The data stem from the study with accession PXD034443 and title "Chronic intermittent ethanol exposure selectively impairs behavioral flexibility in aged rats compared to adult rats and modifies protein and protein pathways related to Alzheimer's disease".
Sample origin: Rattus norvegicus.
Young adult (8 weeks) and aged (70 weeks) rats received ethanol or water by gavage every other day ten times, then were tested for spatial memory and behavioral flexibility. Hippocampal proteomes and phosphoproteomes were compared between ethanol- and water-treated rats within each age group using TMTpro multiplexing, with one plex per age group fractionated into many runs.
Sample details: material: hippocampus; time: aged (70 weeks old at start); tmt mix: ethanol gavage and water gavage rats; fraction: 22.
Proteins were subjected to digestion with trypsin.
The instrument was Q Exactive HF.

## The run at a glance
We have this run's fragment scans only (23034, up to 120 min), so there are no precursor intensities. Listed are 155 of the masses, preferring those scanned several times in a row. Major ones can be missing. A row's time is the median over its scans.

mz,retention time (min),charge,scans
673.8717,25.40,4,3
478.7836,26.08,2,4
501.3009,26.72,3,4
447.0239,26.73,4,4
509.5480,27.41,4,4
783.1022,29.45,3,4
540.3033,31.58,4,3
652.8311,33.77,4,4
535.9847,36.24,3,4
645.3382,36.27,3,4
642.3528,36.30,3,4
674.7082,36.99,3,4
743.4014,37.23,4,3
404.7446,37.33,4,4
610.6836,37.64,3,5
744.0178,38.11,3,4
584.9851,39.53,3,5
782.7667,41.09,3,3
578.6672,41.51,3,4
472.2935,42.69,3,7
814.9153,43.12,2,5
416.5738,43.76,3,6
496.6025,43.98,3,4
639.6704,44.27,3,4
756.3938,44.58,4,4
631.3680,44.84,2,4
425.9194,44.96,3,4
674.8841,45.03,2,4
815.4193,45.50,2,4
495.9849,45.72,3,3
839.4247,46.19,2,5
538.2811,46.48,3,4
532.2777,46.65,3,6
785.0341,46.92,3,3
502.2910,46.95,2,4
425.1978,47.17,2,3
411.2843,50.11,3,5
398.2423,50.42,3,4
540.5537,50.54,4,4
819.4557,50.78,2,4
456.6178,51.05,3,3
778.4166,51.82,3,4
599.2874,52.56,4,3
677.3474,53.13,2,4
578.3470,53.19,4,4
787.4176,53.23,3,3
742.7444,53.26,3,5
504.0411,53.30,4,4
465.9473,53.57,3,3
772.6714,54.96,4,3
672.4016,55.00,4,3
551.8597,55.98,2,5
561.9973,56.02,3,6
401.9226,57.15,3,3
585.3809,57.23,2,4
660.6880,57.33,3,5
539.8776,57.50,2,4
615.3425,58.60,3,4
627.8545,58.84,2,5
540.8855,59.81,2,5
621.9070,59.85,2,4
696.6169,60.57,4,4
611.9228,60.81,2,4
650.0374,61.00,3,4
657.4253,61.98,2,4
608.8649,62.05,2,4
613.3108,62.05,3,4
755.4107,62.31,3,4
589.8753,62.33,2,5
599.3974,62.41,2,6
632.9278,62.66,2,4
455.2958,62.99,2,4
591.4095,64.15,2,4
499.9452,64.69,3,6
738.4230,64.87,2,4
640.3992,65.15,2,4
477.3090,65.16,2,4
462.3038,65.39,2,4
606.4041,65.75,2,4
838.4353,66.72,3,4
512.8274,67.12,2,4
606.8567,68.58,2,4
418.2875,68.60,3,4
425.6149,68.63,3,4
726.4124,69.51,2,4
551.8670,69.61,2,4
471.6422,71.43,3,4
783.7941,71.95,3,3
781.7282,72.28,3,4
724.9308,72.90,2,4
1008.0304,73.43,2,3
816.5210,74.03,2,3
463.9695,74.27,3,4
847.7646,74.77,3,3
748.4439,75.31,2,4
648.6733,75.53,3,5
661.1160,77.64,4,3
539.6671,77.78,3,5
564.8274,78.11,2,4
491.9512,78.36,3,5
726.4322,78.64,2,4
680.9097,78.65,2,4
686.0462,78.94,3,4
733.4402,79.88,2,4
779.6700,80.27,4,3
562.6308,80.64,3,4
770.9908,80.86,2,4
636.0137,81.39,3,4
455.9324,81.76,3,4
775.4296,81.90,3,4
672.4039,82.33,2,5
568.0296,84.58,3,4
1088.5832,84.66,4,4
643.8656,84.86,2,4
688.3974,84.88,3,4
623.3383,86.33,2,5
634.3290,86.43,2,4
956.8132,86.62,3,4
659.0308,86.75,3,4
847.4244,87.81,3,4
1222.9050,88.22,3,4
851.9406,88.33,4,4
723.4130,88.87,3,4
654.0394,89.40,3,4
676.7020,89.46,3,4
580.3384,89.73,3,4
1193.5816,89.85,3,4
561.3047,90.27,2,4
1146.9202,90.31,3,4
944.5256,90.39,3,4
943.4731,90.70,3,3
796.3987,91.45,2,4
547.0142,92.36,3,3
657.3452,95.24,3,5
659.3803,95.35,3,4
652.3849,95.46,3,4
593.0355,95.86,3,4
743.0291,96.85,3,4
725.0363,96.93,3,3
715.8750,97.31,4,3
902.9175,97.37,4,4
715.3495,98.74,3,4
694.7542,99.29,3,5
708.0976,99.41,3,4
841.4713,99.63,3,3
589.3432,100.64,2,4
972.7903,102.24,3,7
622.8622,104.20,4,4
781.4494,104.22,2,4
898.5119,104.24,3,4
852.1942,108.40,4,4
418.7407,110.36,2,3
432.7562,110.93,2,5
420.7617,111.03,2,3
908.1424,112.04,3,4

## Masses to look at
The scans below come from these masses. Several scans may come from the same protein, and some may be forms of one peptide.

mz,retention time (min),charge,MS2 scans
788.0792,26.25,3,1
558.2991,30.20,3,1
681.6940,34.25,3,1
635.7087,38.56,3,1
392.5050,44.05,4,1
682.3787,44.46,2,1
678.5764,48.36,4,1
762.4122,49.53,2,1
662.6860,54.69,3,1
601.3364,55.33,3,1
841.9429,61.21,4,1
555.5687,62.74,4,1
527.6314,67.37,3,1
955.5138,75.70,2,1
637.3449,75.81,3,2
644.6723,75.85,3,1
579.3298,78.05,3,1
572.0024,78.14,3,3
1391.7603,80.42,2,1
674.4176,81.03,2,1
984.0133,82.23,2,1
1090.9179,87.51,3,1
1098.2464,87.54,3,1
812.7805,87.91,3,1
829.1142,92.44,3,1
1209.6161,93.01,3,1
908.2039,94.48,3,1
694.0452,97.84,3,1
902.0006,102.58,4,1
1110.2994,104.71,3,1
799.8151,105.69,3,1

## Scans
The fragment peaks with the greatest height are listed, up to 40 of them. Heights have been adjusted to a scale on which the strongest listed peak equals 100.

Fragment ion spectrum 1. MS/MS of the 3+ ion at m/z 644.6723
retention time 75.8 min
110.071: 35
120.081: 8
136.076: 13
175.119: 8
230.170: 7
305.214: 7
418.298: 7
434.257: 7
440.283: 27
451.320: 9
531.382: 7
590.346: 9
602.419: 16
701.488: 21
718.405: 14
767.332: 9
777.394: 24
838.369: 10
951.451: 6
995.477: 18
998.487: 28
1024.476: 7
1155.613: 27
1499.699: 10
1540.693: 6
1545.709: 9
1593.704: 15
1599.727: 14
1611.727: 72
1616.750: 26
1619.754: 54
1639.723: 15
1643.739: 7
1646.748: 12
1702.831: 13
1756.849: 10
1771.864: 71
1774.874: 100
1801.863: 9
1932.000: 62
Peak identities: -
Best hit: no confident match

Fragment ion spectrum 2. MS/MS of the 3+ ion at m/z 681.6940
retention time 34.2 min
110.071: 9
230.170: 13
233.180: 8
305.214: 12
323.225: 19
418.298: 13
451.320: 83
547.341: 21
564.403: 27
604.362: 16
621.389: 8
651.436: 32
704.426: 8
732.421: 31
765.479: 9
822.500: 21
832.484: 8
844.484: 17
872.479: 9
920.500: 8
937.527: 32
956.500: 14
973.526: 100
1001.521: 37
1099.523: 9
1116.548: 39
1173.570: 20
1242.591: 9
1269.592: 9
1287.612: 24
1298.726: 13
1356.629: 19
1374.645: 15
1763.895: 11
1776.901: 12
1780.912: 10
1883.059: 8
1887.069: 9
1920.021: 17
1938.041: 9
Peak identities: y1 +K[TMTpro] at 451.320 | y2 +I at 564.403 | y3 +S at 651.436 | y4 +N at 765.479 | y5 +G at 822.500 | y6 +D at 937.527 | b1 +[TMTpro]-L at 418.298 | b2 +E at 547.341 | b3 +G at 604.362 | b4 +Q at 732.421 | a4 at 704.426 | tag ion at 305.214
Best hit: [TMTpro]-LEGQM[Carbamidomethyl]GEDGNSIK[TMTpro]
Confidence: 65%
Other candidates: [TMTpro]-LEGQMGE[Carbamidomethyl]DGNSIK[TMTpro] (prob. 10%)
From: Neural cell adhesion molecule 1 (Ncam1, A0A8I6ACD2), if the peptide is right

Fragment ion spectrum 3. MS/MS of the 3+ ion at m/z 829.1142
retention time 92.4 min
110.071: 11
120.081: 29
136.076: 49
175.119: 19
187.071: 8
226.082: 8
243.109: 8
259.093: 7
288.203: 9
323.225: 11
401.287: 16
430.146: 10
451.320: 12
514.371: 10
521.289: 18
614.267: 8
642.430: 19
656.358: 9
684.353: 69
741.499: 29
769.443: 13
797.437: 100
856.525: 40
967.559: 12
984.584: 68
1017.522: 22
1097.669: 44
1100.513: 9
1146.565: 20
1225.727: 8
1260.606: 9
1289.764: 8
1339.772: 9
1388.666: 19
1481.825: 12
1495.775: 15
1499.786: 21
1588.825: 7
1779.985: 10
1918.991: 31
Peak identities: y1 +R at 175.119 | y2 +L at 288.203 | y3 +L at 401.287 | y4 +I at 514.371 | y5 +Q at 642.430 | y6 +V at 741.499 | y7 +D at 856.525 | y8 +Q at 984.584 | y9 +L at 1097.669 | y10 +Q at 1225.727 | y11 +N at 1339.772 | b2 +[TMTpro]-SE at 521.289 | b3 +Y at 684.353 | b4 +I at 797.437 | b6 +YG at 1017.522 | b7 +E at 1146.565 | b8 +N at 1260.606 | b9 +Q at 1388.666 | y8-NH3 at 967.559 | a3 at 656.358 | a4 at 769.443 | int GE at 187.071 | int NQ at 243.109 | Y immonium at 136.076
Best hit: [TMTpro]-SEYIYGENQLQDVQILLR
Confidence: 99%
From: UBX domain-containing protein 2B (Ubxn2b, P0C627)

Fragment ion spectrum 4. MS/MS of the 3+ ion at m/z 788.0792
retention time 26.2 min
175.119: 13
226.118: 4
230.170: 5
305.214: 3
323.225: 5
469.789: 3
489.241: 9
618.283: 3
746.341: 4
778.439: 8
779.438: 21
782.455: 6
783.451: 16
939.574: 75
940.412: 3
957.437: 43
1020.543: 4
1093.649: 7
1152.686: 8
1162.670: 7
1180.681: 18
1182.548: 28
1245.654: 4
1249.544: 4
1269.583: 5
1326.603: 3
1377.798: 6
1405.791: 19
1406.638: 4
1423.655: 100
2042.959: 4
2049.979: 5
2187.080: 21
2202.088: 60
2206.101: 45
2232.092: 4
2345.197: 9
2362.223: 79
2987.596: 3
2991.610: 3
Peak identities: y1 +R at 175.119 | y5 at 489.241 | y6 +E at 618.283 | y7 +Q at 746.341 | y9 +PN at 957.437 | y11 +PQ at 1182.548 | y12 +S at 1269.583 | y13 +G at 1326.603 | y14 +P at 1423.655 | b3 +[TMTpro]-SK[TMTpro]D at 939.574 | b5 +PG at 1093.649 | b6 +S at 1180.681 | b8 +PQ at 1405.791 | y9-NH3 at 940.412 | y14-NH3 at 1406.638 | b6-H2O at 1162.670 | a6 at 1152.686 | a8 at 1377.798 | prec at 2362.223 | int PQ at 226.118 | tag ion at 305.214
Best hit: [TMTpro]-SK[TMTpro]DPGSPQPNQEAGADR
Confidence: 99%
From: RCSD domain containing 1 (Rcsd1, A0A8I5YCC4)

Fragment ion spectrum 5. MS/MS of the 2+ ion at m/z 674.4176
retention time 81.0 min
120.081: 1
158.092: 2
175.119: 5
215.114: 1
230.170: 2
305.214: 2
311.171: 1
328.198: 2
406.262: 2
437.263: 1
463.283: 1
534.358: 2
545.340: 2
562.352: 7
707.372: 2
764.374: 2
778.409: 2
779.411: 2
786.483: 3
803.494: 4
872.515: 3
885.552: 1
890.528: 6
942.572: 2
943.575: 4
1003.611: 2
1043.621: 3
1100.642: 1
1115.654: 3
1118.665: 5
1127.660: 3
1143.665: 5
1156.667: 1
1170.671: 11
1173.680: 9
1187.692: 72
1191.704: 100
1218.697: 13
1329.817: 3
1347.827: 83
Peak identities: y1 +R at 175.119 | y5 at 545.340 | y7 +LQ at 786.483 | y8 +V at 885.552 | y9 +G at 942.572 | b1 +[TMTpro]-T at 406.262 | b2 +G at 463.283 | b3 +V at 562.352 | b5 +LQ at 803.494 | b6 +S at 890.528 | b7 +L at 1003.611 | y1-NH3 at 158.092 | y2-NH3 at 215.114 | y3-NH3 at 328.198 | b6-H2O at 872.515 | a3 at 534.358 | prec at 1347.827 | tag ion at 305.214
Best hit: [TMTpro]-TGVLQSLLGR
Confidence: 90%
From: Mitochondrial Rho GTPase (Rhot1, A1L1L6)

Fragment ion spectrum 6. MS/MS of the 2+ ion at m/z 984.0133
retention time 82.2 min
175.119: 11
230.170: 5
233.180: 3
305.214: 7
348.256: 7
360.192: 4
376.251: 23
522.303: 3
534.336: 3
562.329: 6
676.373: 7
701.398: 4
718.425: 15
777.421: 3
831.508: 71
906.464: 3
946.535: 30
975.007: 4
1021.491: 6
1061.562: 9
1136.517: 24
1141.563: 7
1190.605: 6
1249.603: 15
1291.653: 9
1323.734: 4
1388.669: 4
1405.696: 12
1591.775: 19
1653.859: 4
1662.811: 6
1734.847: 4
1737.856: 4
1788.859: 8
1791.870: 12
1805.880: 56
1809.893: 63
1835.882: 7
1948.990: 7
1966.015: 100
Peak identities: y1 +R at 175.119 | y4 +YLA at 522.303 | y6 +PV at 718.425 | y7 +L at 831.508 | y8 +D at 946.535 | y9 +D at 1061.562 | y10 +E at 1190.605 | y11 +T at 1291.653 | y12 +N at 1405.696 | y13 +W at 1591.775 | b1 +[TMTpro]-A at 376.251 | b2 +W at 562.329 | b3 +N at 676.373 | b4 +T at 777.421 | b5 +E at 906.464 | b6 +D at 1021.491 | b7 +D at 1136.517 | b8 +L at 1249.603 | y6-NH3 at 701.398 | y12-NH3 at 1388.669 | a1 at 348.256 | a2 at 534.336 | prec-H2O++ at 975.007 | int PVY at 360.192 | tag ion at 305.214
Best hit: [TMTpro]-AWNTEDDLPVYLAR
Confidence: 99%
From: Dihydropyrimidinase-related protein 1 (Crmp1, A0A8I6A2Y7)

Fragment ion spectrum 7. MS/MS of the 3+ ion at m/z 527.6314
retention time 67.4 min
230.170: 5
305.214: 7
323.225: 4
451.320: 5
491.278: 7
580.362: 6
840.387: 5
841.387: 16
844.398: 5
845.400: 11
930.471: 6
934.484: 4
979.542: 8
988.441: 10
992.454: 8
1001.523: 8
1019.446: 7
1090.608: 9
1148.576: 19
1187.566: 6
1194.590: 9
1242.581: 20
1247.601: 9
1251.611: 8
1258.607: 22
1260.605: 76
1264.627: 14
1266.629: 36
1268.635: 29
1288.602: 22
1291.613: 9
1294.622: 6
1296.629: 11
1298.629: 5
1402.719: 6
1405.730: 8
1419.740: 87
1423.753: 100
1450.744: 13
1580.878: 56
Peak identities: -
Best hit: unidentified

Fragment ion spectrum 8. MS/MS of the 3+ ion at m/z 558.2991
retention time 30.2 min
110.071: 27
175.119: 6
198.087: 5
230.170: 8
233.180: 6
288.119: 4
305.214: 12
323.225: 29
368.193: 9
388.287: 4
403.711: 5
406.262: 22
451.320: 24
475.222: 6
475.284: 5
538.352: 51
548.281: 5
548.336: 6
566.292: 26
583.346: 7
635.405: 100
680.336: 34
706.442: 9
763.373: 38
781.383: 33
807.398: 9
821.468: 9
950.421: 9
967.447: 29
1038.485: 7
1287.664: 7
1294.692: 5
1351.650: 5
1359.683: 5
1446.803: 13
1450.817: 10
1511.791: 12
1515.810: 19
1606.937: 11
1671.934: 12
Peak identities: y1 +K[TMTpro] at 451.320 | y2 +S at 538.352 | y3 +P at 635.405 | y4 +A at 706.442 | y5 +D at 821.468 | b1 +[TMTpro]-T at 406.262 | b2 +C[Carbamidomethyl] at 566.292 | b3 +N at 680.336 | b4 +T at 781.383 | b6 +AD at 967.447 | b7 +A at 1038.485 | b2-H2O at 548.281 | b4-H2O at 763.373 | b6-NH3 at 950.421 | int TAD at 288.119 | tag ion at 305.214
Best hit: [TMTpro]-TC[Carbamidomethyl]NTADAPSK[TMTpro]
Confidence: 99%
From: Mitochondrial Rho GTPase (Rhot1, A1L1L6)

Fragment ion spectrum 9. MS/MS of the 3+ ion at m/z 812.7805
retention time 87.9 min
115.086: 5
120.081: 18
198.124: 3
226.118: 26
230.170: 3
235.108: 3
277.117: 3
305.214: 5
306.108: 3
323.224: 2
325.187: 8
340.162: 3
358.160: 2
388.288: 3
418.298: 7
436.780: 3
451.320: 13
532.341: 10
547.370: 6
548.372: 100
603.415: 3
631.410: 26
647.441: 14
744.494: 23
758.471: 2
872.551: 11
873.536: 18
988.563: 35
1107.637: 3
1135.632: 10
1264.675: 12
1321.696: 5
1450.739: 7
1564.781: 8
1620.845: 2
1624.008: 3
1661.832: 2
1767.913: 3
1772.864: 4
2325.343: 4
Peak identities: y1 +K[TMTpro] at 451.320 | y2 +P at 548.372 | y3 +V at 647.441 | y5 +PQ at 872.551 | y5++ at 436.780 | b1 +[TMTpro]-I at 418.298 | b2 +N at 532.341 | b3 +V at 631.410 | b4 +L at 744.494 | b5 +E at 873.536 | b6 +D at 988.563 | b7 +F at 1135.632 | b8 +E at 1264.675 | b9 +G at 1321.696 | b10 +E at 1450.739 | b11 +N at 1564.781 | b12 +P at 1661.832 | y4-NH3 at 758.471 | b13-NH3 at 1772.864 | a3 at 603.415 | a7 at 1107.637 | int PQ-CO at 198.124 | int PQ at 226.118 | int FE at 277.117 | int PQV at 325.187 | int NPQ at 340.162 | int LED at 358.160 | F immonium at 120.081 | tag ion at 305.214
Best hit: [TMTpro]-INVLEDFEGENPQVPK[TMTpro]
Confidence: 99%
From: Ephrin A3 (Efna3, A0ABK0LV88)

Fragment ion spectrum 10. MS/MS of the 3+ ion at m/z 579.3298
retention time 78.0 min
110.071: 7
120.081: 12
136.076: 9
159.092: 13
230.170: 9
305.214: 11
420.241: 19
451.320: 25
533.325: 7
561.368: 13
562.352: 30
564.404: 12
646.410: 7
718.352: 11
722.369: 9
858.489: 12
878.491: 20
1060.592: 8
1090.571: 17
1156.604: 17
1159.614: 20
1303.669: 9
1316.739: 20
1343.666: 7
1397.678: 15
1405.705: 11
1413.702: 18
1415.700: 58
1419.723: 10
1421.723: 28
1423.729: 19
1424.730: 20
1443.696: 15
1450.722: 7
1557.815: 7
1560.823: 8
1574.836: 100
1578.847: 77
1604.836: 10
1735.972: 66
Peak identities: y1 +K[TMTpro] at 451.320 | y2 +L at 564.404 | y4 +YE[Cation:Na] at 878.491 | y6 +PD at 1090.571 | y8 +IL at 1316.739 | b1 +[TMTpro]-D at 420.241 | b2 +I at 533.325 | b3 +L at 646.410 | b5 +PD at 858.489 | prec at 1735.972 | Y immonium at 136.076 | tag ion at 305.214
Best hit: [TMTpro]-DILPDYELK[TMTpro] with a sodium ion in place of a proton (+21.982 Da) (unlocalised)
Confidence: 90%
From: Gamma-aminobutyric acid type B receptor subunit 1 (Gabbr1, Q9Z0U4)

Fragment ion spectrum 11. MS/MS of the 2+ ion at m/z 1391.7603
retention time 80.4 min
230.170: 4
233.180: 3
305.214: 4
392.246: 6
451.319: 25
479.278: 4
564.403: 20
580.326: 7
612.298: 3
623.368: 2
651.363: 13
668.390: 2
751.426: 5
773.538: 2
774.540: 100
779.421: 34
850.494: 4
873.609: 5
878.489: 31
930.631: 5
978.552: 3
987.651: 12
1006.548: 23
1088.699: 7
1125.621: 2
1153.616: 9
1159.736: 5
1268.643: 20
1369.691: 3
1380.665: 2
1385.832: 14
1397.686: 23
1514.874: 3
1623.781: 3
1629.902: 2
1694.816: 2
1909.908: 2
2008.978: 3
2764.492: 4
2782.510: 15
Peak identities: y1 +K[TMTpro] at 451.319 | y2 +L at 564.403 | y4 +PI at 774.540 | y5 +V at 873.609 | y6 +G at 930.631 | y7 +G at 987.651 | y8 +T at 1088.699 | y9 +A at 1159.736 | y11 +PE at 1385.832 | y12 +E at 1514.874 | y13 +D at 1629.902 | b1 +[TMTpro]-S at 392.246 | b2 +S at 479.278 | b3 +T at 580.326 | b4 +A at 651.363 | b5 +Q at 779.421 | b6 +V at 878.489 | b7 +Q at 1006.548 | b8 +F at 1153.616 | b9 +D at 1268.643 | b10 +E at 1397.686 | b12 +PE at 1623.781 | b13 +A at 1694.816 | b16 +TGG at 1909.908 | b17 +V at 2008.978 | b10-NH3 at 1380.665 | a4 at 623.368 | a5 at 751.426 | a6 at 850.494 | a7 at 978.552 | a8 at 1125.621 | a10 at 1369.691 | prec at 2782.510 | tag ion at 305.214
Best hit: [TMTpro]-SSTAQVQFDEPEATGGVPILK[TMTpro]
Confidence: 99%
From: Neural cell adhesion molecule 1 (Ncam1, A0A8I6ACD2)

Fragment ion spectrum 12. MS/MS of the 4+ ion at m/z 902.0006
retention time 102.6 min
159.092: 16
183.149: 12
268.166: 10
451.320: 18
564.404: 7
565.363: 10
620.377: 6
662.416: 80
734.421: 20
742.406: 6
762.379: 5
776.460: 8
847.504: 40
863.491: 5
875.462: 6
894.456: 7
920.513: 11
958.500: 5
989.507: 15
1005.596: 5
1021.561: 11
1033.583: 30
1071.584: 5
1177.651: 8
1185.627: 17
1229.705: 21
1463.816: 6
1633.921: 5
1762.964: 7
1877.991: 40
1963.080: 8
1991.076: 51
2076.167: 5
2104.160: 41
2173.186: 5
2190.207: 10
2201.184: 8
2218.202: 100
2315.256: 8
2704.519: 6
Peak identities: y1 +K[TMTpro] at 451.320 | y2 +N at 565.363 | y3 +P at 662.416 | y4 +N at 776.460 | y5 +S at 863.491 | y6 +G at 920.513 | y7 +T at 1021.561 | y9 +GV at 1177.651 | y18++ at 1071.584 | b3 +[TMTpro]-MAL at 620.377 | b4 +N at 734.421 | b5 +L at 847.504 | b6 +W at 1033.583 | b8 +PV at 1229.705 | b10 +PH at 1463.816 | b12 +GL at 1633.921 | b13 +E at 1762.964 | b14 +D at 1877.991 | b15 +L at 1991.076 | b16 +L at 2104.160 | b17 +N at 2218.202 | b18 +P at 2315.256 | b17-NH3 at 2201.184 | a15 at 1963.080 | a16 at 2076.167 | a17 at 2190.207 | int PIG at 268.166 | W immonium at 159.092
Best hit: [TMTpro]-MALNLWPVPHGLEDLLNPIGVTGSNPNK[TMTpro]
Confidence: 99%
From: Phosphatidylinositol 4,5-bisphosphate 3-kinase catalytic subunit alpha isoform (Pik3ca, A0A0G2K344)

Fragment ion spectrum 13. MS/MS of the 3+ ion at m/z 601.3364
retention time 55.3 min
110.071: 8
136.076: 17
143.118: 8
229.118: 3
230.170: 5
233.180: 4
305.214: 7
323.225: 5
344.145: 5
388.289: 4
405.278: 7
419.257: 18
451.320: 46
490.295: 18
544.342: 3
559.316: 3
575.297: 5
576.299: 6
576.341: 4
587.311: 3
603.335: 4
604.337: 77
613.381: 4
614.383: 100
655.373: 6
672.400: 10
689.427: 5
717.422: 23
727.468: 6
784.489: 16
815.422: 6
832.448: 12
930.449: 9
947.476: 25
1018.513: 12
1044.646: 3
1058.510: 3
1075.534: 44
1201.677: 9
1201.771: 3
Peak identities: y1 +K[TMTpro] at 451.320 | y2 +Y at 614.383 | y3 +I at 727.468 | y4 +G at 784.489 | b1 +[TMTpro]-N at 419.257 | b2 +A at 490.295 | b3 +N at 604.337 | b4 +I at 717.422 | b5 +D at 832.448 | b6 +D at 947.476 | b7 +A at 1018.513 | b8 +G at 1075.534 | b3-NH3 at 587.311 | b5-NH3 at 815.422 | b6-NH3 at 930.449 | b8-NH3 at 1058.510 | a3 at 576.341 | a4 at 689.427 | int ID at 229.118 | int IDD at 344.145 | Y immonium at 136.076 | tag ion at 305.214
Best hit: [TMTpro]-NANIDDAGIYK[TMTpro]
Confidence: 99%
From: Neural cell adhesion molecule 1 (Ncam1, A0A8I6ACD2)

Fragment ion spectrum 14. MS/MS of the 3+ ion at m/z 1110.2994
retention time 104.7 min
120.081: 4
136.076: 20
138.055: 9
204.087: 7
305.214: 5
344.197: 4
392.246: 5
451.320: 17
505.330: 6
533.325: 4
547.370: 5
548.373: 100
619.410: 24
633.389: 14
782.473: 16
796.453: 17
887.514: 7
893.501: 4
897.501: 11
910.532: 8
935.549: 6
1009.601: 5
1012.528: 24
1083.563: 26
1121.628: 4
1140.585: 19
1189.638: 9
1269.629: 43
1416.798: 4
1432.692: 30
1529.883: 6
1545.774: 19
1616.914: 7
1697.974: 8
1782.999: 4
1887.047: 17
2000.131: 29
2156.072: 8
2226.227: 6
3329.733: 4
Peak identities: y1 +K[TMTpro] at 451.320 | y2 +P at 548.373 | y6 at 935.549 | y7 +W at 1121.628 | b6 at 887.514 | b10 at 1189.638 | tag ion at 305.214
Best hit: [TMTpro]-GEPLSVGTSGPPTLLAALQLWGTTQPK[TMTpro] as its M+1 isotope
Confidence: 60%
From: Disco-interacting protein 2 homolog A (Dip2a, F1LZ43), if the peptide is right

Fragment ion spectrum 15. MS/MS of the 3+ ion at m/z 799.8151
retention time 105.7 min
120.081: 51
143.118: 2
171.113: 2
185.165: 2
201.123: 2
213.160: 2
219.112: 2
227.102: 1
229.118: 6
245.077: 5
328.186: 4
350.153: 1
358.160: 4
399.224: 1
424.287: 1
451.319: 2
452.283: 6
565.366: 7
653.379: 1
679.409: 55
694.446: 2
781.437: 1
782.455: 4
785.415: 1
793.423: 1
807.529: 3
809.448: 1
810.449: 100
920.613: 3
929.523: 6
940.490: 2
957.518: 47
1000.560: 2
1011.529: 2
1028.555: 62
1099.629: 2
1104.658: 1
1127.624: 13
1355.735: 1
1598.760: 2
Peak identities: y1 +K[TMTpro] at 451.319 | y3 +DS at 653.379 | y4 +Q at 781.437 | y7 +PLL at 1104.658 | b3 +[TMTpro]-IYL at 694.446 | b4 +I at 807.529 | b5 +L at 920.613 | F immonium at 120.081
Best hit: [TMTpro]-IYLILPEFPLLQDSK[TMTpro]
Confidence: 99%
From: Hect domain and RLD 3 (Predicted), isoform CRA_a (Herc3, A6K140)

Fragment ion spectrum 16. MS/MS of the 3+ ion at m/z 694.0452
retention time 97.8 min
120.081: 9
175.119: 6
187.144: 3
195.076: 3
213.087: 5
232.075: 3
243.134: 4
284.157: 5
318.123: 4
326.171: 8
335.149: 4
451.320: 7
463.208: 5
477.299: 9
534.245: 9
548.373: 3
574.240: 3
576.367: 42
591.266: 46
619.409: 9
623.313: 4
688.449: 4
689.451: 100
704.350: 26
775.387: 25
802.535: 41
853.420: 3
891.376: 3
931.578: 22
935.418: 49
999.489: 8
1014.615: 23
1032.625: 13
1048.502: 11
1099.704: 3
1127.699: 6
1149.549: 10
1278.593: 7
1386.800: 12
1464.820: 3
Peak identities: y1 +R at 175.119 | y2 +C[Carbamidomethyl] at 335.149 | y3 +Q at 463.208 | y4 +A at 534.245 | y5 +G at 591.266 | y6 +L at 704.350 | y7 +A at 775.387 | y8 +C[Carbamidomethyl] at 935.418 | y9 +L at 1048.502 | y10 +T at 1149.549 | y11 +E at 1278.593 | b2 +[TMTpro]-TA at 477.299 | b3 +V at 576.367 | b4 +L at 689.451 | b5 +I at 802.535 | b6 +E at 931.578 | b7 +T at 1032.625 | y2-NH3 at 318.123 | y5-NH3 at 574.240 | b7-H2O at 1014.615 | b8-H2O at 1127.699 | a3 at 548.373 | int C[Carbamidomethyl]A at 232.075 | int IE at 243.134
Best hit: [TMTpro]-TAVLIETLC[Carbamidomethyl]ALGAQC[Carbamidomethyl]R
Confidence: 99%
From: S-adenosylhomocysteine hydrolase-like protein 1 (Ahcyl1, B5DFN2)

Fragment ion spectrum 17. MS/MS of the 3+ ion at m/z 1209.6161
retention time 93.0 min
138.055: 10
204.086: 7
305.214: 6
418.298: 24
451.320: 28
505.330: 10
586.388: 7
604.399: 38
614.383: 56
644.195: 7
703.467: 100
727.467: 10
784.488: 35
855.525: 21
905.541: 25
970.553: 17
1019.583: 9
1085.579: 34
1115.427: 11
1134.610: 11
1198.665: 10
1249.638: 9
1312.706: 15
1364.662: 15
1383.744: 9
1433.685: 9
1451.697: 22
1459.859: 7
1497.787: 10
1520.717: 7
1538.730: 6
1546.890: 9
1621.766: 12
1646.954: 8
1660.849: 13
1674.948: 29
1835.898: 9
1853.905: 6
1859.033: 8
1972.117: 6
Compared with scan 13, the neutral mass is about 1824.84 Da heavier. Recurring here: scan 13's y1, y2, y3 and y4.
Peak identities: y1 +K[TMTpro] at 451.320 | y2 +Y at 614.383 | y3 +I at 727.467 | y4 +G at 784.488 | y5 +A at 855.525 | y6 +D at 970.553 | y7 +D at 1085.579 | y8 +I at 1198.665 | y9 +N at 1312.706 | y10 +A at 1383.744 | y11 +N at 1497.787 | y12 +Y at 1660.849 | b1 +[TMTpro]-I at 418.298 | b2 +S at 505.330 | b3 +V at 604.399 | b4 +V at 703.467 | b5 +W[Oxidation] at 905.541 | b6 +N at 1019.583 | b7 +D at 1134.610 | b8 +D at 1249.638 | b9 +D at 1364.662 | b10 +S at 1451.697 | b11 +S at 1538.730 | b14 +TLT at 1853.905 | b3-H2O at 586.388 | b10-H2O at 1433.685 | b11-H2O at 1520.717 | b12-H2O at 1621.766 | b14-H2O at 1835.898 | tag ion at 305.214
Best hit: [TMTpro]-ISVVW[Oxidation]NDDDSSTLTIYNANIDDAGIYK[TMTpro]
Confidence: 90%
From: Neural cell adhesion molecule 1 (Ncam1, A0A8I6ACD2)

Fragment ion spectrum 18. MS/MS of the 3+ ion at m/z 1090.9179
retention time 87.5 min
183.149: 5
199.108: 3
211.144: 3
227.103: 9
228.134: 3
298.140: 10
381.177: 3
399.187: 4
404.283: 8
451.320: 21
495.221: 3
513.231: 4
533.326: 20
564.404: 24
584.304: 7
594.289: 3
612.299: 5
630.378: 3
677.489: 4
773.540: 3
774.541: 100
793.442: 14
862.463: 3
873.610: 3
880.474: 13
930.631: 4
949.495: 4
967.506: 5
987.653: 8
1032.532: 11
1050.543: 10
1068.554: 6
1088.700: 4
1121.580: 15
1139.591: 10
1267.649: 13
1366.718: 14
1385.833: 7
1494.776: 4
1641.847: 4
Against scan 11, this peptide measures about 488.23 Da heavier. Shared peaks include scan 11's y1, y2, y4, y5, y6, y7, y8 and y11. Moved by the same mass: that scan's b1 to 880.474 (b5 here), b2 to 967.506 (b6 here), b3 to 1068.554 (b7 here), b4 to 1139.591 (b8 here), b5 to 1267.649 (b9 here).
Peak identities: y1 +K[TMTpro] at 451.320 | y2 +L at 564.404 | y3 +I at 677.489 | y4 +P at 774.541 | y5 +V at 873.610 | y6 +G at 930.631 | y7 +G at 987.653 | y8 +T at 1088.700 | y11 +PEA at 1385.833 | b1 +[TMTpro]-V at 404.283 | b2 +E at 533.326 | b3 +P at 630.378 | b4 +Y at 793.442 | b5 +S at 880.474 | b6 +S at 967.506 | b7 +T at 1068.554 | b8 +A at 1139.591 | b9 +Q at 1267.649 | b10 +V at 1366.718 | b11 +Q at 1494.776 | b12 +F at 1641.847 | b5-H2O at 862.463 | b6-H2O at 949.495 | b7-H2O at 1050.543 | b8-H2O at 1121.580 | int PI-CO at 183.149 | int EP-CO at 199.108 | int PI at 211.144 | int EP at 227.103 | int QV at 228.134 | int PEA at 298.140 | int PEAT at 399.187 | int PEATGG at 513.231
Best hit: [TMTpro]-VEPYSSTAQVQFDEPEATGGVPILK[TMTpro]
Confidence: 99%
From: Neural cell adhesion molecule 1 (Ncam1, A0A8I6ACD2)

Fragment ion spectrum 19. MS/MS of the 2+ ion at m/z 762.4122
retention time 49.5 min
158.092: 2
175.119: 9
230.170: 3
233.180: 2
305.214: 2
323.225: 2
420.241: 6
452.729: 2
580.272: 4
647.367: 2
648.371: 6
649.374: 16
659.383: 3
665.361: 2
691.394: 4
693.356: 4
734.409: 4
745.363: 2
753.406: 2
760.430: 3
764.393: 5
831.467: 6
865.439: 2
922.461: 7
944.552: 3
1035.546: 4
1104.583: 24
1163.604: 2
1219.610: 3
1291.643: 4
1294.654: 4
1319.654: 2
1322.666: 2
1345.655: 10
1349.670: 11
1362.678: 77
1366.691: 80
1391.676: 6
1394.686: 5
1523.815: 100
Peak identities: y1 +R at 175.119 | y6 at 659.383 | y7 +T at 760.430 | y8 +A at 831.467 | y9 +I at 944.552 | y10 +C[Carbamidomethyl] at 1104.583 | b1 +[TMTpro]-D at 420.241 | b2 +C[Carbamidomethyl] at 580.272 | b3 +I at 693.356 | b4 +A at 764.393 | b5 +T at 865.439 | b6 +G at 922.461 | b7 +I at 1035.546 | b8 +Q at 1163.604 | y1-NH3 at 158.092 | a3 at 665.361 | prec-H2O++ at 753.406 | prec at 1523.815 | tag ion at 305.214
Best hit: [TMTpro]-DC[Carbamidomethyl]IATGIQSVR
Confidence: 99%
From: Aspartate beta-hydroxylase domain-containing protein 2 (Asphd2, Q5HZW3)

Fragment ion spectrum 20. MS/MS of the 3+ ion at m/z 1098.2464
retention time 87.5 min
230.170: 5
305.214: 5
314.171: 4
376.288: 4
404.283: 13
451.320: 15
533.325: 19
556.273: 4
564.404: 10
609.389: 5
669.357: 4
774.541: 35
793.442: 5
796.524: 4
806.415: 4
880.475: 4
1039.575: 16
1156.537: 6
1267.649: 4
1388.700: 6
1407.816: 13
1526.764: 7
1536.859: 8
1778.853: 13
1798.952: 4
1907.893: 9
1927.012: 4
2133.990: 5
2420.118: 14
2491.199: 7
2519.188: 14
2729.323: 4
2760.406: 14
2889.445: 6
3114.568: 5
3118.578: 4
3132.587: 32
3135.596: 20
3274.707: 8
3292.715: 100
Relative to scan 18, this peptide measures about 21.99 Da heavier. Shared peaks include that scan's b1, b2, b4, b5, b9, y1, y2 and y4.
Peak identities: y1 +K[TMTpro] at 451.320 | y2 +L at 564.404 | y4 +PI at 774.541 | y14 at 1798.952 | y15 +Q at 1927.012 | y23 at 2760.406 | y24 +E at 2889.445 | b1 +[TMTpro]-V at 404.283 | b2 +E at 533.325 | b4 +PY at 793.442 | b5 +S at 880.475 | b9 at 1267.649 | b13 at 1778.853 | b14 +E at 1907.893 | b16 +PE at 2133.990 | b20 at 2420.118 | b21 +V at 2519.188 | b23 +PI at 2729.323 | a1 at 376.288 | a21 at 2491.199 | prec at 3292.715 | tag ion at 305.214
Best hit: [TMTpro]-VEPYSSTAQVQFDEPEATGGVPILK[TMTpro], carrying a sodium ion in place of a proton (+21.982 Da) at an undetermined site
Confidence: 90%
From: Neural cell adhesion molecule 1 (Ncam1, A0A8I6ACD2)

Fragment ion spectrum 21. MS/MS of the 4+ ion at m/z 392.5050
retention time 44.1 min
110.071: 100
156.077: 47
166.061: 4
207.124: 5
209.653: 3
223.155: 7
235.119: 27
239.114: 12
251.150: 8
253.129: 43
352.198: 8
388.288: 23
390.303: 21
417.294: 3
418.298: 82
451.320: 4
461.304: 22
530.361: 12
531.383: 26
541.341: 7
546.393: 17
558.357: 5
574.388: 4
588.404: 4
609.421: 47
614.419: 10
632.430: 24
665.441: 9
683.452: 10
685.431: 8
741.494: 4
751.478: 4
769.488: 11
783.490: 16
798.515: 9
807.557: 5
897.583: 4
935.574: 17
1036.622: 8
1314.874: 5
Peak identities: y1 +H at 156.077 | y2 +P at 253.129 | y3 +K[TMTpro] at 685.431 | y4 +L at 798.515 | y5 +H at 935.574 | y6 +T at 1036.622 | b1 +[TMTpro]-L at 418.298 | b2 +I at 531.383 | b3 +T at 632.430 | b4 +H at 769.488 | b6 +LK[TMTpro] at 1314.874 | y2-H2O at 235.119 | b3-H2O at 614.419 | b4-H2O at 751.478 | a1 at 390.303 | a4 at 741.494 | int HL-CO at 223.155 | int TH at 239.114 | int HL at 251.150 | int ITH at 352.198 | int K[TMTpro]P at 530.361 | int LK[TMTpro] at 546.393 | int HLK[TMTpro] at 683.452 | H immonium at 110.071
Best hit: [TMTpro]-LITHLK[TMTpro]PH
Confidence: 99%
From: Receptor-type tyrosine-protein phosphatase S (Ptprs, Q64605)

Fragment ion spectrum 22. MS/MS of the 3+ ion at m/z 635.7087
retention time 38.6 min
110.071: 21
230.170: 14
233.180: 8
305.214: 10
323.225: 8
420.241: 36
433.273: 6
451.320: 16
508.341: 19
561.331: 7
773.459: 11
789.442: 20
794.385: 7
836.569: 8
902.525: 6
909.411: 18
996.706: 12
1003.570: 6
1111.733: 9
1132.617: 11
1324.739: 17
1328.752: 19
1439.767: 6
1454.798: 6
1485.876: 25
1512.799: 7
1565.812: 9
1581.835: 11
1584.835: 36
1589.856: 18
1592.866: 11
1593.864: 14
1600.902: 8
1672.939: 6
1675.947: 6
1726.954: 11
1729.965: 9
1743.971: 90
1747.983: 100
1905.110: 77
Peak identities: y1 +K[TMTpro] at 451.320 | y3 +IK[TMTpro] at 996.706 | y4 +D at 1111.733 | y8 at 1485.876 | b1 +[TMTpro]-N[Deamidated] at 420.241 | b5 at 794.385 | b6 +D at 909.411 | b8 +IK[TMTpro] at 1454.798 | prec at 1905.110 | tag ion at 305.214
Best hit: [TMTpro]-N[Deamidated]ATSDDIK[TMTpro]K[TMTpro]
Confidence: 70%
Other candidates: [TMTpro]-SASDEDLK[TMTpro]K[TMTpro] (prob. 25%)
From: DnaJ homolog subfamily C member 5 (Dnajc5, P60905), if the peptide is right

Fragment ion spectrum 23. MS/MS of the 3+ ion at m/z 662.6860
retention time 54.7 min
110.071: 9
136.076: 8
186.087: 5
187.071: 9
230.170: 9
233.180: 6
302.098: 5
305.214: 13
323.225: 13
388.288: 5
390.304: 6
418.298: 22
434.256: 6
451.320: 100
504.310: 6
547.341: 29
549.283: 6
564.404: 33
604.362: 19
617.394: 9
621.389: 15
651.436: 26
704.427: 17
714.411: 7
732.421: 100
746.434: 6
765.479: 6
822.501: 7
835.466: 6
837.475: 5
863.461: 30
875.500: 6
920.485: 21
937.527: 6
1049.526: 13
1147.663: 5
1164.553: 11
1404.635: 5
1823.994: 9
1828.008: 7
Peak identities: y1 +K[TMTpro] at 451.320 | y2 +I at 564.404 | y3 +S at 651.436 | y4 +N at 765.479 | y5 +G at 822.501 | y6 +D at 937.527 | b1 +[TMTpro]-L at 418.298 | b2 +E at 547.341 | b3 +G at 604.362 | b4 +Q at 732.421 | b5 +M at 863.461 | b6 +G at 920.485 | b7 +E at 1049.526 | b8 +D at 1164.553 | b4-H2O at 714.411 | b11-H2O at 1404.635 | a1 at 390.304 | a4 at 704.427 | a5 at 835.466 | int GQ at 186.087 | int EG at 187.071 | int GED at 302.098 | tag ion at 305.214
Best hit: [TMTpro]-LEGQMGEDGNSIK[TMTpro]
Confidence: 99%
From: Neural cell adhesion molecule 1 (Ncam1, A0A8I6ACD2)

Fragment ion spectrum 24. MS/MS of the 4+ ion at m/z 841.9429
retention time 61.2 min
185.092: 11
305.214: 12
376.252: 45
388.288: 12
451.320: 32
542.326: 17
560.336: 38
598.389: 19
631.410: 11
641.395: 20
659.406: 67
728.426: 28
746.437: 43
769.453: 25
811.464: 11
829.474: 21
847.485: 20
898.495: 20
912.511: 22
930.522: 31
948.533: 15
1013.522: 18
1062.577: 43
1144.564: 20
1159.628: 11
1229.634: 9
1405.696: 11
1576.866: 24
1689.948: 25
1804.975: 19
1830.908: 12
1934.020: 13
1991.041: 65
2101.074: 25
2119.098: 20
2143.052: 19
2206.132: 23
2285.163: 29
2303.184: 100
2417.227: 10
Peak identities: y1 +K[TMTpro] at 451.320 | y2 +F at 598.389 | y4 +GN at 769.453 | y5 +E at 898.495 | y6 +D at 1013.522 | y7 +M at 1144.564 | y8 +K[TMTpro] at 1576.866 | y9 +L at 1689.948 | y10 +D at 1804.975 | y11 +E at 1934.020 | y12 +G at 1991.041 | y13 +Q at 2119.098 | y14 +S at 2206.132 | y15 +P at 2303.184 | y16 +N at 2417.227 | b1 +[TMTpro]-A at 376.252 | b3 +PS at 560.336 | b4 +V at 659.406 | b5 +S at 746.437 | b6 +T at 847.485 | b7 +T at 948.533 | b8 +N at 1062.577 | b9 +P at 1159.628 | y13-H2O at 2101.074 | y15-H2O at 2285.163 | b3-H2O at 542.326 | b4-H2O at 641.395 | b5-H2O at 728.426 | b6-H2O at 829.474 | b7-H2O at 930.522 | b10-NH3 at 1229.634 | a4 at 631.410 | int PS at 185.092 | tag ion at 305.214
Best hit: [TMTpro]-APSVSTTNPSQGEDLK[TMTpro]MDEGNFK[TMTpro]
Confidence: 99%
From: Neural cell adhesion molecule 1 (Ncam1, A0A8I6ACD2)

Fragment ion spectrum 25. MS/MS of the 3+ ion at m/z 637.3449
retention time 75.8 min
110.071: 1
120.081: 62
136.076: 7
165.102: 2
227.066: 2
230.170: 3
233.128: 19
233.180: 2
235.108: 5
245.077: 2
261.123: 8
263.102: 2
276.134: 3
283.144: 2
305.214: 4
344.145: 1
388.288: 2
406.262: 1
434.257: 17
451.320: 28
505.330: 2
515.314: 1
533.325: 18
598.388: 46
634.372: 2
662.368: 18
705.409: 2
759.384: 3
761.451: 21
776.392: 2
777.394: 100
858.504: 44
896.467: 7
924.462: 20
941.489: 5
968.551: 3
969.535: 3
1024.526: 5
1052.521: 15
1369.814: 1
Peak identities: y1 +K[TMTpro] at 451.320 | y2 +F at 598.388 | y3 +Y at 761.451 | y4 +P at 858.504 | b1 +[TMTpro]-E at 434.257 | b2 +V at 533.325 | b3 +E at 662.368 | b4 +D at 777.394 | b5 +F at 924.462 | b6 +Q at 1052.521 | y5-NH3 at 969.535 | b2-H2O at 515.314 | b4-H2O at 759.384 | a1 at 406.262 | a2 at 505.330 | a3 at 634.372 | a5 at 896.467 | a6 at 1024.526 | int ED-H2O at 227.066 | int PY-CO at 233.128 | int DF-CO at 235.108 | int ED at 245.077 | int PY at 261.123 | int DF at 263.102 | int FQ at 276.134 | int VED at 344.145 | F immonium at 120.081 | Y immonium at 136.076 | tag ion at 305.214
Best hit: [TMTpro]-EVEDFQPYFK[TMTpro]
Confidence: 99%
From: Peroxiredoxin-like 2A (Prxl2a, Q6AXX6)

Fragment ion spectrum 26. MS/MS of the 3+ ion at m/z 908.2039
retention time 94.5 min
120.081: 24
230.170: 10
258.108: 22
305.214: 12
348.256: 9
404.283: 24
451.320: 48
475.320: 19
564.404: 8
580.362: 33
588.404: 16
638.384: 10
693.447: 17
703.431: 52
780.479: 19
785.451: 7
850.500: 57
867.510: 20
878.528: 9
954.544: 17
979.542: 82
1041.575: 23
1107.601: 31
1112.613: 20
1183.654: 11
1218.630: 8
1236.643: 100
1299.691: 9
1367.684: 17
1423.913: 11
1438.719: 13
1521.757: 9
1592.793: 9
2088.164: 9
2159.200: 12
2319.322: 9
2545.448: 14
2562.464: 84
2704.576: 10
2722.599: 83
Peak identities: y1 +K[TMTpro] at 451.320 | y2 +I at 564.404 | y5 +NEA at 878.528 | y7 +K[TMTpro]L at 1423.913 | y15 at 2319.322 | b1 +[TMTpro]-V at 404.283 | b2 +A at 475.320 | b3 +Y at 638.384 | b4 +F at 785.451 | b9 at 1299.691 | b13 at 2088.164 | b14 +A at 2159.200 | prec at 2722.599 | F immonium at 120.081 | tag ion at 305.214
Best hit: [TMTpro]-VAYFQSALDK[TMTpro]LNEAIK[TMTpro]
Confidence: 99%
From: Tyrosine-protein phosphatase non-receptor type 23 (Ptpn23, O88902)

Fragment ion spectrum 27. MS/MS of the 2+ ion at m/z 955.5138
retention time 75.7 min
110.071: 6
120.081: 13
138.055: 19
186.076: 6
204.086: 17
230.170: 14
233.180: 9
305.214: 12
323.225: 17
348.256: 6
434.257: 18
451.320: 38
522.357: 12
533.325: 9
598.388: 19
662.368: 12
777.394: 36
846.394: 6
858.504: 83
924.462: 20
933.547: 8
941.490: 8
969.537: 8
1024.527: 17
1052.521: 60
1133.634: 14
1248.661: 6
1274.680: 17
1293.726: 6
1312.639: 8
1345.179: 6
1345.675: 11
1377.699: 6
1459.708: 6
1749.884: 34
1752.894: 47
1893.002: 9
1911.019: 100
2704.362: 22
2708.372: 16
Same neutral mass as scan 25, at another charge and at about the same time. Recurring here: that scan's b2, b3, b4, b5, b6, y1, y2 and y4.
Peak identities: y1 +K[TMTpro] at 451.320 | y2 +F at 598.388 | y4 +PY at 858.504 | y6 +FQ at 1133.634 | y7 +D at 1248.661 | y8 +E at 1377.699 | b1 +[TMTpro]-E at 434.257 | b2 +V at 533.325 | b3 +E at 662.368 | b4 +D at 777.394 | b5 +F at 924.462 | b6 +Q at 1052.521 | b8 +PY at 1312.639 | b9 +F at 1459.708 | y5-NH3 at 969.537 | a6 at 1024.527 | F immonium at 120.081 | tag ion at 305.214
Best hit: [TMTpro]-EVEDFQPYFK[TMTpro]
Confidence: 99%
From: Peroxiredoxin-like 2A (Prxl2a, Q6AXX6)

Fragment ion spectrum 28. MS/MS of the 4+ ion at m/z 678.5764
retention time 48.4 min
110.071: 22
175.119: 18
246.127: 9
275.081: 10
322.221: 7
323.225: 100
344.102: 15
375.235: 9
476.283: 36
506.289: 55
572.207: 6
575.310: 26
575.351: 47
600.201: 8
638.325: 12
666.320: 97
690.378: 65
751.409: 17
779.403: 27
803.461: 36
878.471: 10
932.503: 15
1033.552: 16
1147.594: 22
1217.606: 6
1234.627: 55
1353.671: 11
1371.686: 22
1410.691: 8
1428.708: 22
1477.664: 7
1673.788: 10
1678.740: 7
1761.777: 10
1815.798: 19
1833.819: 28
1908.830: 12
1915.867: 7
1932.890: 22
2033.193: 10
Peak identities: y1 +R at 175.119 | y3 +SL at 375.235 | y4 +T at 476.283 | y5 +V at 575.351 | y6 +D at 690.378 | y7 +I at 803.461 | y8 +E at 932.503 | y9 +T at 1033.552 | y10 +N at 1147.594 | y11 +S at 1234.627 | y12 +H at 1371.686 | y13 +G at 1428.708 | y15 +NM at 1673.788 | y16 +C[Carbamidomethyl] at 1833.819 | y17 +V at 1932.890 | b2 +[TMTpro]-NS at 506.289 | b3 +C[Carbamidomethyl] at 666.320 | b4 +I at 779.403 | b5 +V at 878.471 | b10 at 1477.664 | b12 +SN at 1678.740 | b14 +TE at 1908.830 | y11-NH3 at 1217.606 | y12-H2O at 1353.671 | y13-H2O at 1410.691 | y16-H2O at 1815.798 | y17-NH3 at 1915.867 | b13-H2O at 1761.777 | a3 at 638.325 | a4 at 751.409 | int C[Carbamidomethyl]N at 275.081 | H immonium at 110.071
Best hit: [TMTpro]-NSC[Carbamidomethyl]IVC[Carbamidomethyl]NMGHSNTEIDVTSLR
Confidence: 99%
From: S-adenosylhomocysteine hydrolase-like protein 1 (Ahcyl1, B5DFN2)

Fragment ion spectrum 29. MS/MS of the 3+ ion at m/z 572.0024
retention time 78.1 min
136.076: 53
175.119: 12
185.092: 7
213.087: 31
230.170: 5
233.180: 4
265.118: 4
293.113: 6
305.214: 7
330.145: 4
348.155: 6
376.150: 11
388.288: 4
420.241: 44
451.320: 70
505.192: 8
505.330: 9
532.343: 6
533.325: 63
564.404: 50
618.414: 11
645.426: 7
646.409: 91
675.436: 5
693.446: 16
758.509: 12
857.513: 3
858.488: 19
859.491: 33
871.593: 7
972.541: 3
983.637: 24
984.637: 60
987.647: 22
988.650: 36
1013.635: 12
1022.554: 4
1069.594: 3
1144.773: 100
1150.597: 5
Against scan 10, this peptide measures about 21.98 Da lighter. Recurring here: that scan's b1, b2, b3, b5, y1 and y2.
Peak identities: y1 +K[TMTpro] at 451.320 | y2 +L at 564.404 | y3 +E at 693.446 | b1 +[TMTpro]-D at 420.241 | b2 +I at 533.325 | b3 +L at 646.409 | b5 +PD at 858.488 | b7 +YE at 1150.597 | y3-H2O at 675.436 | a2 at 505.330 | a3 at 618.414 | int PD-CO at 185.092 | int PD at 213.087 | int YE-CO at 265.118 | int YE at 293.113 | int PDY at 376.150 | int PDYE at 505.192 | Y immonium at 136.076 | tag ion at 305.214
Best hit: [TMTpro]-DILPDYELK[TMTpro]
Confidence: 99%
From: Gamma-aminobutyric acid type B receptor subunit 1 (Gabbr1, Q9Z0U4)

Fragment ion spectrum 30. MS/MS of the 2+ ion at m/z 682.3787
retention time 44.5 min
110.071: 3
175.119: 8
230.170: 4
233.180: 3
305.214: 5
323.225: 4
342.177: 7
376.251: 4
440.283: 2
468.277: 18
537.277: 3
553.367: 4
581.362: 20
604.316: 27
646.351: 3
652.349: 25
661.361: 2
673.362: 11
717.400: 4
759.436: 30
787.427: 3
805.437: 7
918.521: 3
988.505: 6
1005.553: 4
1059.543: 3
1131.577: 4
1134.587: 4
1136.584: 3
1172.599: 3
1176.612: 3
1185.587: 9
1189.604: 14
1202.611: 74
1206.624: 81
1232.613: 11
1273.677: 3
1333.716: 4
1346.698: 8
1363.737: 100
Peak identities: y1 +R at 175.119 | y6 at 646.351 | y7 +L at 759.436 | y10 +GGD at 988.505 | b1 +[TMTpro]-A at 376.251 | b6 at 805.437 | b7 +L at 918.521 | b8 +S at 1005.553 | y3-NH3 at 342.177 | b6-H2O at 787.427 | tag ion at 305.214
Best hit: [TMTpro]-AGGDLSLSPSR
Confidence: 99%
From: Brain-enriched guanylate kinase-associated protein (Begain, O88881)

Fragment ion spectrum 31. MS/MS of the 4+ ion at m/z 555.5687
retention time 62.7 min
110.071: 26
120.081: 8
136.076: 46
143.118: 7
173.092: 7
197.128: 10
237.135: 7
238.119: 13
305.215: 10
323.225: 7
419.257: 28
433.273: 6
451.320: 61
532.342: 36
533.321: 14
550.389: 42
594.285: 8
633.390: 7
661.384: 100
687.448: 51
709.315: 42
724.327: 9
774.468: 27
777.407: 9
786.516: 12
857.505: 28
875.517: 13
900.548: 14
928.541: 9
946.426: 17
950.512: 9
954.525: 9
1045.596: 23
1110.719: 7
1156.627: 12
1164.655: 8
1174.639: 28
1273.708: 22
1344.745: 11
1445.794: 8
Peak identities: y1 +K[TMTpro] at 451.320 | y2 +V at 550.389 | y3 +H at 687.448 | y4 +V at 786.516 | y7 +GSD at 1045.596 | y8 +E at 1174.639 | y9 +V at 1273.708 | y10 +A at 1344.745 | y11 +T at 1445.794 | b1 +[TMTpro]-N at 419.257 | b2 +L at 532.342 | b3 +E at 661.384 | b4 +L at 774.468 | b5 +T at 875.517 | y8-H2O at 1156.627 | b5-H2O at 857.505 | b6-H2O at 928.541 | a3 at 633.390 | int TA at 173.092 | int VH at 237.135 | H immonium at 110.071 | tag ion at 305.215
Best hit: [TMTpro]-NLELTAVEGSDVHVK[TMTpro]
Confidence: 99%
From: Enoyl-[acyl-carrier-protein] reductase, mitochondrial (Mecr, Q9Z311)

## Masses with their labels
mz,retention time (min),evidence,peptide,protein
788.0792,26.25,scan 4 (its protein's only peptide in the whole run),[TMTpro]-SK[TMTpro]DPGSPQPNQEAGADR,Rcsd1 (rests on one peptide)
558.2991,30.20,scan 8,[TMTpro]-TC[Carbamidomethyl]NTADAPSK[TMTpro],Rhot1
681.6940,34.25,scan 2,[TMTpro]-LEGQM[Carbamidomethyl]GEDGNSIK[TMTpro] (uncertain),"Ncam1, if the peptide is right"
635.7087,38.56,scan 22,[TMTpro]-N[Deamidated]ATSDDIK[TMTpro]K[TMTpro] (uncertain),"Dnajc5, if the peptide is right"
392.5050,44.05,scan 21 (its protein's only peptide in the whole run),[TMTpro]-LITHLK[TMTpro]PH,Ptprs (rests on one peptide)
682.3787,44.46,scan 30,[TMTpro]-AGGDLSLSPSR,Begain
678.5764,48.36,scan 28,[TMTpro]-NSC[Carbamidomethyl]IVC[Carbamidomethyl]NMGHSNTEIDVTSLR,Ahcyl1
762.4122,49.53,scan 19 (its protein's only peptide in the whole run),[TMTpro]-DC[Carbamidomethyl]IATGIQSVR,Asphd2 (rests on one peptide)
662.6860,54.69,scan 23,[TMTpro]-LEGQMGEDGNSIK[TMTpro],Ncam1
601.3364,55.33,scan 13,[TMTpro]-NANIDDAGIYK[TMTpro],Ncam1
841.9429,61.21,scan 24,[TMTpro]-APSVSTTNPSQGEDLK[TMTpro]MDEGNFK[TMTpro],Ncam1
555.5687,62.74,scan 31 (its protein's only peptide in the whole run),[TMTpro]-NLELTAVEGSDVHVK[TMTpro],Mecr (rests on one peptide)
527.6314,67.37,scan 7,unknown,-
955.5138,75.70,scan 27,[TMTpro]-EVEDFQPYFK[TMTpro],Prxl2a
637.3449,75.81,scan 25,[TMTpro]-EVEDFQPYFK[TMTpro],Prxl2a
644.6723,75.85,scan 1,unknown,-
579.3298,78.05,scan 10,[TMTpro]-DILPDYELK[TMTpro] with a sodium ion in place of a proton (+21.982 Da); the site is not settled,Gabbr1
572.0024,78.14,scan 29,[TMTpro]-DILPDYELK[TMTpro],Gabbr1
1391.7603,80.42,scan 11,[TMTpro]-SSTAQVQFDEPEATGGVPILK[TMTpro],Ncam1
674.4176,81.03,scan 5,[TMTpro]-TGVLQSLLGR,Rhot1
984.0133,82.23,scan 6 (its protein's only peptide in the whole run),[TMTpro]-AWNTEDDLPVYLAR,Crmp1 (rests on one peptide)
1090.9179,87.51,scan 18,[TMTpro]-VEPYSSTAQVQFDEPEATGGVPILK[TMTpro],Ncam1
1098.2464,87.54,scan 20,"[TMTpro]-VEPYSSTAQVQFDEPEATGGVPILK[TMTpro] and a sodium ion in place of a proton (+21.982 Da), position not fixed by the fragments",Ncam1
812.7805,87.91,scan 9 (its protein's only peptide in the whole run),[TMTpro]-INVLEDFEGENPQVPK[TMTpro],Efna3 (rests on one peptide)
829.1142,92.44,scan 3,[TMTpro]-SEYIYGENQLQDVQILLR,Ubxn2b
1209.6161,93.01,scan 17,[TMTpro]-ISVVW[Oxidation]NDDDSSTLTIYNANIDDAGIYK[TMTpro],Ncam1
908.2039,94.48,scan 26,[TMTpro]-VAYFQSALDK[TMTpro]LNEAIK[TMTpro],Ptpn23
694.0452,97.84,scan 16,[TMTpro]-TAVLIETLC[Carbamidomethyl]ALGAQC[Carbamidomethyl]R,Ahcyl1
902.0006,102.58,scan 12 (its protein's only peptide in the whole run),[TMTpro]-MALNLWPVPHGLEDLLNPIGVTGSNPNK[TMTpro],Pik3ca (rests on one peptide)
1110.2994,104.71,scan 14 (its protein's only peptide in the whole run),[TMTpro]-GEPLSVGTSGPPTLLAALQLWGTTQPK[TMTpro] as its M+1 isotope (uncertain),"Dip2a, if the peptide is right (rests on one peptide)"
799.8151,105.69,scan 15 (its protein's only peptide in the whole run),[TMTpro]-IYLILPEFPLLQDSK[TMTpro],Herc3 (rests on one peptide)

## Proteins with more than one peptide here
- Scans 5 and 8: 2 peptides of Mitochondrial Rho GTPase (Rhot1, A1L1L6). These scans cover residues 445-454 and 571-580 of its 631 residues.
- Scans 11, 13, 17, 18, 20, 23 and 24: 6 peptides of Neural cell adhesion molecule 1 (Ncam1, A0A8I6ACD2). These scans cover residues 69-95, 509-533, 607-619 and 1011-1033 of its 1119 residues. Scan 2 may belong here too.
- Scans 16 and 28: 2 peptides of S-adenosylhomocysteine hydrolase-like protein 1 (Ahcyl1, B5DFN2). These scans cover residues 111-126 and 343-363 of its 483 residues.